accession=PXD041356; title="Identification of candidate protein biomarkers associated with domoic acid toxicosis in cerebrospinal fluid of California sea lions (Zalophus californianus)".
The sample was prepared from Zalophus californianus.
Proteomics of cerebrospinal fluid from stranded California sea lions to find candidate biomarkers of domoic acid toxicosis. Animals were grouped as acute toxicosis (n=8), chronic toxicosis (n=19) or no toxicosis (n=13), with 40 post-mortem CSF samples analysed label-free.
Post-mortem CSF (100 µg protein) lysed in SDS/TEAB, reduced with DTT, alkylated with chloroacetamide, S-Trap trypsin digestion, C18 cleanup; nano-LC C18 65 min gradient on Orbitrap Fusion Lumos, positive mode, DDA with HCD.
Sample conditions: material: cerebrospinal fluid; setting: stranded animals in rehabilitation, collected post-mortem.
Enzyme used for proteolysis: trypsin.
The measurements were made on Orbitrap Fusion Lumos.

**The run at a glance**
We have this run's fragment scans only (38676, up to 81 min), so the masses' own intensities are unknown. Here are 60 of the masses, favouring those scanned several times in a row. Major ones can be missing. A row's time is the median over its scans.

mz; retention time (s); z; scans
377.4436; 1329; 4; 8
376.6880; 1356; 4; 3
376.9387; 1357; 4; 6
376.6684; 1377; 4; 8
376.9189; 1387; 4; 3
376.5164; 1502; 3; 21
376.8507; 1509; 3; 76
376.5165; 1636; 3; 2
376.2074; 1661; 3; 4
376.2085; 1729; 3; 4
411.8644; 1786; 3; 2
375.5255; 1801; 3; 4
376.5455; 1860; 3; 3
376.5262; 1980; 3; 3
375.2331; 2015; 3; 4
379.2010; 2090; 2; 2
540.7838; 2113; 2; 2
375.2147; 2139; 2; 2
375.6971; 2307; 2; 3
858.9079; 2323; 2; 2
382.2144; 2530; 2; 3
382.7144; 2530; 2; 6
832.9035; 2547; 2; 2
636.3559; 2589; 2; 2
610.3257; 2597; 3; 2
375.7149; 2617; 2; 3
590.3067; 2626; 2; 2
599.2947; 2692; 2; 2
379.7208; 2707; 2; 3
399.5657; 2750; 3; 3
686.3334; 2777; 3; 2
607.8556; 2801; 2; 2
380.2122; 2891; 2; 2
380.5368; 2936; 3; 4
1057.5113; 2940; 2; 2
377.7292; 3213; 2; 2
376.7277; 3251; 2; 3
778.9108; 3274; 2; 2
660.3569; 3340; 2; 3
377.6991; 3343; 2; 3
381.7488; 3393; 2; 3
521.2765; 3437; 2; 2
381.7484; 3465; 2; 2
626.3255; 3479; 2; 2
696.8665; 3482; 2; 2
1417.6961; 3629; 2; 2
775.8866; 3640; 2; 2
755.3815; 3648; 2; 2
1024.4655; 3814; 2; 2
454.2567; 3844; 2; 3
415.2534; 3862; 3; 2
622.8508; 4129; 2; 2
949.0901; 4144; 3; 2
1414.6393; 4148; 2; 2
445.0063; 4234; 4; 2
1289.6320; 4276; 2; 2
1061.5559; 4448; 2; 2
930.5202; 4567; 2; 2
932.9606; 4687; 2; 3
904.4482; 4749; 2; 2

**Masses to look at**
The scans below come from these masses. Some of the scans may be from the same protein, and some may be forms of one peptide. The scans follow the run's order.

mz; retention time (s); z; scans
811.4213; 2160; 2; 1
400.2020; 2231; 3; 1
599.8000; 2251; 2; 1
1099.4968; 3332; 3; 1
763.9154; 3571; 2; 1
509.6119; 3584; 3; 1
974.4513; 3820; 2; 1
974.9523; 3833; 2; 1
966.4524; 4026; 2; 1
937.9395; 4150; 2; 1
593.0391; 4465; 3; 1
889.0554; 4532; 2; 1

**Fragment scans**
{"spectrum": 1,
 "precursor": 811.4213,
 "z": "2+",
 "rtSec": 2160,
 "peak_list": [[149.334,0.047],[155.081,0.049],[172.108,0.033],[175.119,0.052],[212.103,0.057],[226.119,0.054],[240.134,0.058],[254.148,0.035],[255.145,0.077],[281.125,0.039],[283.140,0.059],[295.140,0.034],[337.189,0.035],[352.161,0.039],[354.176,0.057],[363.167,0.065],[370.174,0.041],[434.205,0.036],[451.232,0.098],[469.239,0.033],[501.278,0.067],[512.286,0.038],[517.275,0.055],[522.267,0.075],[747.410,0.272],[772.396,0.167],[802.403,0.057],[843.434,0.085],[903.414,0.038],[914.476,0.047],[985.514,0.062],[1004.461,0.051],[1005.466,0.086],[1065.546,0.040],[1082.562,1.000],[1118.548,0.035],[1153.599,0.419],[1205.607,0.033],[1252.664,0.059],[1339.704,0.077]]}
Best match: GPGASVAPAAAPSAPSASR (confidence 0.99)
Protein: Centromere protein V (CENPV, A0A6J2FMQ8)
Peak annotations:
m/z 1082.562: y12
m/z 1153.599: y13
m/z 772.396: y8
m/z 451.232: b6-18
m/z 843.434: y9
m/z 1339.704: y15
m/z 255.145: a4
m/z 522.267: b7-18
m/z 985.514: y11
m/z 283.140: b4
m/z 1252.664: y14
m/z 240.134: internal APA
m/z 802.403: parent-18^2
m/z 212.103: b3
m/z 517.275: y5
m/z 226.119: internal PGA
m/z 175.119: y1
m/z 155.081: b2
m/z 914.476: y10
m/z 370.174: b5
m/z 1065.546: y12-17
m/z 352.161: b5-18
m/z 469.239: b6

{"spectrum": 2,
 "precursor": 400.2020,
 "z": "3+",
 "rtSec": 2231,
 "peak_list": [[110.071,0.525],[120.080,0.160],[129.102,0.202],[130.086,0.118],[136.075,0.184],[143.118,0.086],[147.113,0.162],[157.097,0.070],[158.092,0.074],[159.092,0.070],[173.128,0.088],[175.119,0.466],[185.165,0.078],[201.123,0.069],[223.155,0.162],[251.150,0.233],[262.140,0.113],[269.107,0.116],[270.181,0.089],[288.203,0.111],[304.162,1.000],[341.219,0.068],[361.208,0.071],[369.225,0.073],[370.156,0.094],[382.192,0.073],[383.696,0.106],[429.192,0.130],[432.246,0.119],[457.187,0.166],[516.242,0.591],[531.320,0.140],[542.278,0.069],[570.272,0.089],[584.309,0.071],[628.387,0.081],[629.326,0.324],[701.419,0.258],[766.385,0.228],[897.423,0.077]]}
Best match: ISTMHLPDER (confidence 0.99)
Protein: Insulin-like growth factor-binding protein 2 (IGFBP2, A0A6J2CXW3)
Peak annotations:
m/z 304.162: y2
m/z 516.242: y4
m/z 110.071: Imm-H
m/z 175.119: y1
m/z 629.326: y5
m/z 251.150: internal HL
m/z 766.385: y6
m/z 457.187: internal STMH
m/z 223.155: internal HL-28
m/z 269.107: internal MH
m/z 383.696: y6^2
m/z 370.156: internal TMH
m/z 570.272: b5
m/z 173.128: a2
m/z 897.423: y7
m/z 158.092: y1-17
m/z 382.192: internal MHL
m/z 542.278: a5
m/z 201.123: b2
Likely also present: VGLVAVDK (2+, m/z 400.75): y1 147.113, b2 157.097, y2 262.140, b3 270.181, y3 361.208, y4 432.246, y7 701.419

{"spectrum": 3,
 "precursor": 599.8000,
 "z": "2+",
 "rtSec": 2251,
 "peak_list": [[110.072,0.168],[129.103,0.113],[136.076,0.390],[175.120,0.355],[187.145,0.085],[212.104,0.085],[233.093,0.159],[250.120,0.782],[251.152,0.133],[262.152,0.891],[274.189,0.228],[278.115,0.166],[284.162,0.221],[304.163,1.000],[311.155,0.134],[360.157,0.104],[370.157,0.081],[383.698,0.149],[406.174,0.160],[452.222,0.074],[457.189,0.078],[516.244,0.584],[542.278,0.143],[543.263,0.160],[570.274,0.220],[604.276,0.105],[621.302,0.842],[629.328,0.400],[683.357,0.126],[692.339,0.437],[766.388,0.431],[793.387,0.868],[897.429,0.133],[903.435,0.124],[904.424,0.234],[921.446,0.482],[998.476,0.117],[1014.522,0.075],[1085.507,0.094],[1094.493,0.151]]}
The same neutral mass as scan 2, at another charge and at about the same time. Shared peaks include scan 2's b5, y1, y2, y4, y5, y6, y6^2 and y7.
Best match: ISTMHLPDER (confidence 0.99)
Protein: Insulin-like growth factor-binding protein 2 (IGFBP2, A0A6J2CXW3)
Peak annotations:
m/z 304.163: y2
m/z 516.244: y4
m/z 766.388: y6
m/z 629.328: y5
m/z 175.120: y1
m/z 284.162: b3-18
m/z 570.274: b5
m/z 110.072: Imm-H
m/z 543.263: y9^2
m/z 383.698: y6^2
m/z 542.278: a5
m/z 897.429: y7
m/z 683.357: b6
m/z 998.476: y8
m/z 1085.507: y9
m/z 370.157: internal TMH
m/z 457.189: internal STMH
Likely also present: NYQTAPFDSR (2+, m/z 599.78): y2 262.152, b2 278.115, b3 406.174, y5 621.302, y6 692.339, y7 793.387, y8 921.446

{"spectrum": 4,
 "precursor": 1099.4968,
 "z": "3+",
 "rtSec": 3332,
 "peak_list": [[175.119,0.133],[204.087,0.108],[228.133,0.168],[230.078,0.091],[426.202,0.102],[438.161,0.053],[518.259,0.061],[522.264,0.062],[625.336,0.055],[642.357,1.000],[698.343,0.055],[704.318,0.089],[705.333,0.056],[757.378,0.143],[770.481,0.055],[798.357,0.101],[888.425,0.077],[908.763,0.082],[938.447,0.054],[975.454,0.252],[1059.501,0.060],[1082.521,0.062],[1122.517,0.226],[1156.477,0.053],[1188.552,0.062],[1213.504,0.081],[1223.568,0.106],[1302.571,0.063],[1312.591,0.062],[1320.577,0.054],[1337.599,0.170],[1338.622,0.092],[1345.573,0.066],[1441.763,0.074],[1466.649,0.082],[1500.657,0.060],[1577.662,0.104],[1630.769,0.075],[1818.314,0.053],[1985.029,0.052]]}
Best match: AGVYPEKDQAENEDGVQENTFSMDPQLER (confidence 0.90)
Protein: Dynamin-2 (DNM2, A0A6J2CH38)
Peak annotations:
m/z 642.357: y5
m/z 975.454: y8
m/z 1122.517: y9
m/z 1337.599: y11
m/z 228.133: b3
m/z 757.378: y6
m/z 175.119: y1
m/z 1223.568: y10
m/z 1577.662: y13-17
m/z 1466.649: y12
m/z 888.425: y7
m/z 1302.571: b12
m/z 1188.552: b11
m/z 518.259: internal YPEK
m/z 1059.501: b10
m/z 625.336: y5-17
m/z 1320.577: y11-17

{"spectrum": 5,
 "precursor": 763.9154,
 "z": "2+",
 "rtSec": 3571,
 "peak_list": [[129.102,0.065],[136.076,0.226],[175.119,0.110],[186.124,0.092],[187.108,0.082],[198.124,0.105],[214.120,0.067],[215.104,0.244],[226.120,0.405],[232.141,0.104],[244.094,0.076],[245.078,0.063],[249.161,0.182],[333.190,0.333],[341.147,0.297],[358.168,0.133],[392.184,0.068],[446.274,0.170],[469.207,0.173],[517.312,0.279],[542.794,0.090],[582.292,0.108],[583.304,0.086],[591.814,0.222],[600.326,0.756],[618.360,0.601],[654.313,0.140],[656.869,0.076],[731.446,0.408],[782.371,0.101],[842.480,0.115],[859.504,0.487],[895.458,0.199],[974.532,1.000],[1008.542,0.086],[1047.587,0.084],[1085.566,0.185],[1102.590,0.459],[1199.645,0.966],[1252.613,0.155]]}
Best match: VDLPQDQLTAITGR (confidence 0.99)
Protein: Malate dehydrogenase (MDH2, A0A6J2ES36)
Peak annotations:
m/z 974.532: y9
m/z 1199.645: y11
m/z 600.326: y11^2
m/z 618.360: y6
m/z 859.504: y8
m/z 1102.590: y10
m/z 731.446: y7
m/z 226.120: internal PQ
m/z 333.190: y3
m/z 341.147: internal PQD
m/z 517.312: y5
m/z 215.104: b2
m/z 591.814: y11-17^2
m/z 1085.566: y10-17
m/z 469.207: internal PQDQ
m/z 446.274: y4
m/z 842.480: y8-17
m/z 175.119: y1
m/z 582.292: internal PQDQL
m/z 198.124: internal PQ-28
m/z 232.141: y2
m/z 542.794: y10-18^2
m/z 187.108: a2
m/z 656.869: y12^2
m/z 244.094: internal QD
Likely also present: LYDELLQSYQEK (2+, m/z 764.88): b3 392.184, y5 654.313, y6 782.371, y7 895.458, y8 1008.542, y10 1252.613

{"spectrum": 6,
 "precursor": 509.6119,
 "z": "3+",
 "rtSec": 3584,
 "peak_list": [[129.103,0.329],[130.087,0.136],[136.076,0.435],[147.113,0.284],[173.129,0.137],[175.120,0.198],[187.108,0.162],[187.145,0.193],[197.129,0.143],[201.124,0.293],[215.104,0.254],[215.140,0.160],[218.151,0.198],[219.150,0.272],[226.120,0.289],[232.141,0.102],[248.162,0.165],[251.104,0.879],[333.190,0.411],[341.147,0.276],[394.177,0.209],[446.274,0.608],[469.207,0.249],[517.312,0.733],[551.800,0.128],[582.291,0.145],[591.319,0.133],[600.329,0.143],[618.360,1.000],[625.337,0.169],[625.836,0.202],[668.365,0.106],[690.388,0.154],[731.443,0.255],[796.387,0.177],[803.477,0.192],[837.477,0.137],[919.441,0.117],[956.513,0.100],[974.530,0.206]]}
The same neutral mass as scan 5, in a different charge state and at about the same time. The peaks in common include scan 5's y2, y3, y4, y5, y6, y7, y9 and y11^2.
Best match: VDLPQDQLTAITGR (confidence 0.99)
Protein: Malate dehydrogenase (MDH2, A0A6J2ES36)
Peak annotations:
m/z 618.360: y6
m/z 517.312: y5
m/z 446.274: y4
m/z 333.190: y3
m/z 226.120: internal PQ
m/z 341.147: internal PQD
m/z 731.443: y7
m/z 215.104: b2
m/z 469.207: internal PQDQ
m/z 974.530: y9
m/z 175.120: y1
m/z 187.145: internal LT-28
m/z 796.387: b7
m/z 187.108: a2
m/z 215.140: internal LT
m/z 582.291: internal PQDQL
m/z 197.129: internal LT-18
m/z 600.329: y11^2
m/z 591.319: y11-18^2
m/z 551.800: y10^2
m/z 232.141: y2
m/z 956.513: y9-18

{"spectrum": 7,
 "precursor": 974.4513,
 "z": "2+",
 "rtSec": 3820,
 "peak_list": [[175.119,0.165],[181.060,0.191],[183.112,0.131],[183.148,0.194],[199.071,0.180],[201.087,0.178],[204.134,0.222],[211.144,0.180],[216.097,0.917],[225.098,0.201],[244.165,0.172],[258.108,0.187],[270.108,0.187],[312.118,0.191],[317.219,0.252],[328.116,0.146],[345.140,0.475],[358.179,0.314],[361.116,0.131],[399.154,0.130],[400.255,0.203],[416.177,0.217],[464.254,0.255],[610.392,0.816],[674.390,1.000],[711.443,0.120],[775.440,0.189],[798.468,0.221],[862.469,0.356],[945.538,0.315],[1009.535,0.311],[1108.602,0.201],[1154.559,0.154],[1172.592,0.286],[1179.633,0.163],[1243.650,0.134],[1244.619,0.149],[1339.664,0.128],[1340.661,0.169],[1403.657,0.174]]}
Best match: SQEAEC(cam)AYFSTPLM(ox)LGK (confidence 0.99)
Protein: Malate dehydrogenase (MDH2, A0A6J2ES36)
Peak annotations:
m/z 674.390: y6
m/z 216.097: b2
m/z 610.392: y6-64
m/z 345.140: b3
m/z 862.469: y8
m/z 945.538: y9-64
m/z 358.179: internal PLM(ox)
m/z 1009.535: y9
m/z 1172.592: y10
m/z 464.254: y4
m/z 317.219: y3
m/z 204.134: y2
m/z 798.468: y8-64
m/z 416.177: b4
m/z 400.255: y4-64
m/z 1108.602: y10-64
m/z 183.148: internal PL-28
m/z 775.440: y7
m/z 258.108: internal QE
m/z 199.071: b2-17
m/z 211.144: internal PL
m/z 201.087: internal EA
m/z 1403.657: y12
m/z 1340.661: y12-64 isotope
m/z 1179.633: y11-64
m/z 328.116: b3-17
m/z 1243.650: y11
m/z 361.116: internal AEC(cam)
m/z 399.154: b4-17
m/z 1339.664: y12-64
m/z 711.443: y7-64

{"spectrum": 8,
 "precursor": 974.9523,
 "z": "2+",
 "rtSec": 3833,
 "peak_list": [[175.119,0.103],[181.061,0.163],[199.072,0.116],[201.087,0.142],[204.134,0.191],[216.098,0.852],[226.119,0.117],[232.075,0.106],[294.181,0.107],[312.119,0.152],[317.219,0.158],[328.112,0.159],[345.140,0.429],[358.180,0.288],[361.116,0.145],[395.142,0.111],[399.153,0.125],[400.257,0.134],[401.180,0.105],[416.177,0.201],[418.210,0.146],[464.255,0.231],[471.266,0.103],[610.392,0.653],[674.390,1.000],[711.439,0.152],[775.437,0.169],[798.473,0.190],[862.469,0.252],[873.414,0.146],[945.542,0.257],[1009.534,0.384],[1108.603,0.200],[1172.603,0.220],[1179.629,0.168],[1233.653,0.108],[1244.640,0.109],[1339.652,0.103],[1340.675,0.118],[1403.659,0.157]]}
Best match: SQEAEC(cam)AYFSTPLM(ox)LGK as its M+1 isotope (confidence 0.95)
Protein: Malate dehydrogenase (MDH2, A0A6J2ES36)
Peak annotations:
m/z 674.390: y6
m/z 216.098: b2
m/z 610.392: y6-64
m/z 345.140: b3
m/z 1009.534: y9
m/z 358.180: internal PLM(ox)
m/z 945.542: y9-64
m/z 862.469: y8
m/z 464.255: y4
m/z 1172.603: y10
m/z 416.177: b4
m/z 1108.603: y10-64
m/z 204.134: y2
m/z 798.473: y8-64
m/z 775.437: y7
m/z 328.112: b3-17
m/z 317.219: y3
m/z 1403.659: y12
m/z 711.439: y7-64
m/z 361.116: internal AEC(cam)
m/z 201.087: internal EA
m/z 400.257: y4-64
m/z 399.153: b4-17
m/z 199.072: b2-17
m/z 232.075: internal C(cam)A
m/z 471.266: internal PLM(ox)L

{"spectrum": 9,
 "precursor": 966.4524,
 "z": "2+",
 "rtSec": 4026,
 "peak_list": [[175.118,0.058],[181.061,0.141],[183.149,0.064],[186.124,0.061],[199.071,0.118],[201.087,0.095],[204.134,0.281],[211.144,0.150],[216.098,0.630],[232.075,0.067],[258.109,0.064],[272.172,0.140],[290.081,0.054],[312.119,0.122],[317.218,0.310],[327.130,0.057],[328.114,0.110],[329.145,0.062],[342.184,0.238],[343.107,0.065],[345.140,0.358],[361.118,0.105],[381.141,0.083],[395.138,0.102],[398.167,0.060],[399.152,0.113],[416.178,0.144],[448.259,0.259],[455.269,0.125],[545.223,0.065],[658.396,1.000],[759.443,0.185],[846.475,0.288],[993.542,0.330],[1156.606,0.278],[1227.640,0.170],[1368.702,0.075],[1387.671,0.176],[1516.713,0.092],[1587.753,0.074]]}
Against scan 7, the neutral mass is about 16.00 Da lighter. The peaks in common include scan 7's b2, b3, b4, y2 and y3. Shifted by that mass: scan 7's y4 to 448.259, y6 to 658.396, y7 to 759.443, y8 to 846.475, y9 to 993.542.
Best match: SQEAEC(cam)AYFSTPLMLGK (confidence 0.99)
Protein: Malate dehydrogenase (MDH2, A0A6J2ES36)
Peak annotations:
m/z 658.396: y6
m/z 216.098: b2
m/z 345.140: b3
m/z 993.542: y9
m/z 317.218: y3
m/z 846.475: y8
m/z 204.134: y2
m/z 1156.606: y10
m/z 448.259: y4
m/z 342.184: internal PLM
m/z 759.443: y7
m/z 1387.671: y12
m/z 1227.640: y11
m/z 211.144: internal PL
m/z 416.178: b4
m/z 455.269: internal PLML
m/z 199.071: b2-17
m/z 399.152: b4-17
m/z 328.114: b3-17
m/z 361.118: internal AEC(cam)
m/z 395.138: internal C(cam)AY
m/z 201.087: internal EA
m/z 1516.713: y13
m/z 1587.753: y14
m/z 232.075: internal C(cam)A
m/z 343.107: internal AEC(cam)-18
m/z 545.223: b5
m/z 183.149: internal PL-28
m/z 258.109: internal QE
m/z 329.145: internal QEA
m/z 186.124: y2-18
m/z 398.167: b4-18
m/z 327.130: b3-18
m/z 290.081: internal EC(cam)

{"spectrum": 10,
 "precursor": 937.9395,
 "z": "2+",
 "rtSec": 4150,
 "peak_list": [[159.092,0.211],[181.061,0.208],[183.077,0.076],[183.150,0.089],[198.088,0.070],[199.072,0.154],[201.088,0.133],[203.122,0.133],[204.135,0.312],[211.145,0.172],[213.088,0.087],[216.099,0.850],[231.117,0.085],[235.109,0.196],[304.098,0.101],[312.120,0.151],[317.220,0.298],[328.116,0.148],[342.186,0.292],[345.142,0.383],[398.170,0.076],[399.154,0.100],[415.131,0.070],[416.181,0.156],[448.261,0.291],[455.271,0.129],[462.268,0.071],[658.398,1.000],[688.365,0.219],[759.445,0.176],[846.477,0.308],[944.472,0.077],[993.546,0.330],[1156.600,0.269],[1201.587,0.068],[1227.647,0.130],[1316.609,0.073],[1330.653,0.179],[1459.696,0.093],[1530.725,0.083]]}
Compared with scan 9, this peptide measures about 57.03 Da lighter. Shared peaks include that scan's y3, y4, y6, y7, y8, y9, y10 and y11. Moved by the same mass: scan 9's y12 to 1330.653, y13 to 1459.696, y14 to 1530.725.
Best match: SQEAECAYFSTPLMLGK (confidence 0.99)
Protein: Malate dehydrogenase (MDH2, A0A6J2ES36)
Peak annotations:
m/z 658.398: y6
m/z 216.099: b2
m/z 345.142: b3
m/z 993.546: y9
m/z 204.135: y2
m/z 846.477: y8
m/z 317.220: y3
m/z 342.186: internal PLM
m/z 448.261: y4
m/z 1156.600: y10
m/z 235.109: internal AY
m/z 1330.653: y12
m/z 759.445: y7
m/z 211.145: internal PL
m/z 416.181: b4
m/z 199.072: b2-17
m/z 328.116: b3-17
m/z 201.088: internal EA
m/z 1227.647: y11
m/z 455.271: internal PLML
m/z 304.098: internal AEC
m/z 399.154: b4-17
m/z 1459.696: y13
m/z 183.150: internal PL-28
m/z 1530.725: y14
m/z 183.077: internal EA-18
m/z 398.170: b4-18
m/z 198.088: b2-18

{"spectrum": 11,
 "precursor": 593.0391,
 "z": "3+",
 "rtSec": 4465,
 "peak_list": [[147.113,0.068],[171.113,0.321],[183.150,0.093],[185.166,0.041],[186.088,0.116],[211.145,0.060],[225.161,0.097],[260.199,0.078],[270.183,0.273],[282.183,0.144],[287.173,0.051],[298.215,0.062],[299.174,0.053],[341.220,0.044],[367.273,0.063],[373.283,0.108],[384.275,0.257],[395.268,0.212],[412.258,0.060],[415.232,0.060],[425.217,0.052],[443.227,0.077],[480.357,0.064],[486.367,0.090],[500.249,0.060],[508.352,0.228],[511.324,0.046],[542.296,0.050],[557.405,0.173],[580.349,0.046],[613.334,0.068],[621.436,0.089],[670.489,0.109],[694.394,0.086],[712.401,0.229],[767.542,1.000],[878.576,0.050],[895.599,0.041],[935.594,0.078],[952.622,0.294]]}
Best match: VAVLGASGGIGQPLALLLK (confidence 0.99)
Protein: Malate dehydrogenase (MDH2, A0A6J2ES36)
Peak annotations:
m/z 767.542: y7
m/z 171.113: b2
m/z 952.622: y9
m/z 270.183: b3
m/z 384.275: y7^2
m/z 712.401: b9
m/z 508.352: internal PLALL
m/z 395.268: internal PLAL
m/z 557.405: y5
m/z 282.183: internal PLA
m/z 186.088: internal GQ
m/z 670.489: y6
m/z 373.283: y3
m/z 183.150: internal PL-28
m/z 486.367: y4
m/z 621.436: internal PLALLL
m/z 694.394: b9-18
m/z 260.199: y2
m/z 935.594: y9-17
m/z 147.113: y1
m/z 298.215: internal LAL
m/z 211.145: internal PL
m/z 299.174: internal IGQ
m/z 878.576: y8-17
m/z 580.349: b7-18
m/z 511.324: b6
m/z 341.220: internal AVLG
m/z 895.599: y8

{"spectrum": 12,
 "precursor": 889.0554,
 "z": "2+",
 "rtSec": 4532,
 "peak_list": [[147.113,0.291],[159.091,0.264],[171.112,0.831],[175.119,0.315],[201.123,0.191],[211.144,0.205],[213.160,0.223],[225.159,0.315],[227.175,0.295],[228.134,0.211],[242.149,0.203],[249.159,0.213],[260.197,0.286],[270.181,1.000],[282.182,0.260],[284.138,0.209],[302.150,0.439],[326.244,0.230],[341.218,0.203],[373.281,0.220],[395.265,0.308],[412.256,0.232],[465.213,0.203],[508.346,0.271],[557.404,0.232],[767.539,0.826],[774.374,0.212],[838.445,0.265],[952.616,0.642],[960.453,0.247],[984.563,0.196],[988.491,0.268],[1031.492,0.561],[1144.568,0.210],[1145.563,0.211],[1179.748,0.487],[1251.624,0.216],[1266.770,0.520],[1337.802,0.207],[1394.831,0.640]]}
The same neutral mass as scan 11, at another charge. The peaks in common include scan 11's b2, b3, y1, y2, y3, y5, y7 and y9.
Best match: VAVLGASGGIGQPLALLLK (confidence 0.99)
Protein: Malate dehydrogenase (MDH2, A0A6J2ES36)
Peak annotations:
m/z 270.181: b3
m/z 171.112: b2
m/z 767.539: y7
m/z 952.616: y9
m/z 1394.831: y15
m/z 1266.770: y13
m/z 1179.748: y12
m/z 395.265: internal PLAL
m/z 227.175: internal LL
m/z 147.113: y1
m/z 260.197: y2
m/z 508.346: internal PLALL
m/z 282.182: internal PLA
m/z 557.404: y5
m/z 213.160: internal VL
m/z 373.281: y3
m/z 228.134: internal GGI
m/z 1337.802: y14
m/z 211.144: internal PL
m/z 242.149: internal LGA
m/z 341.218: internal AVLG

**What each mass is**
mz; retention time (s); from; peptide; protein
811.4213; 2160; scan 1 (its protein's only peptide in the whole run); GPGASVAPAAAPSAPSASR; CENPV (rests on one peptide)
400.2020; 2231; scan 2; ISTMHLPDER; IGFBP2
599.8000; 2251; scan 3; ISTMHLPDER; IGFBP2
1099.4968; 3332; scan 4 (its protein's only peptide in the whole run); AGVYPEKDQAENEDGVQENTFSMDPQLER; DNM2 (rests on one peptide)
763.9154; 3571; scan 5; VDLPQDQLTAITGR; MDH2
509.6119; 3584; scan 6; VDLPQDQLTAITGR; MDH2
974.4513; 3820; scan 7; SQEAEC(cam)AYFSTPLM(ox)LGK; MDH2
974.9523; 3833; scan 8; SQEAEC(cam)AYFSTPLM(ox)LGK as its M+1 isotope; MDH2
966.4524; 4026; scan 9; SQEAEC(cam)AYFSTPLMLGK; MDH2
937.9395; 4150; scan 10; SQEAECAYFSTPLMLGK; MDH2
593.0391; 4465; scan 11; VAVLGASGGIGQPLALLLK; MDH2
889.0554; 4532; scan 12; VAVLGASGGIGQPLALLLK; MDH2

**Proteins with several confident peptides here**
- Scans 5, 6, 7, 8, 9, 10, 11 and 12: 3 peptides of Malate dehydrogenase (MDH2, A0A6J2ES36). These scans cover residues 27-45, 216-229 and 280-296 of its 338 residues.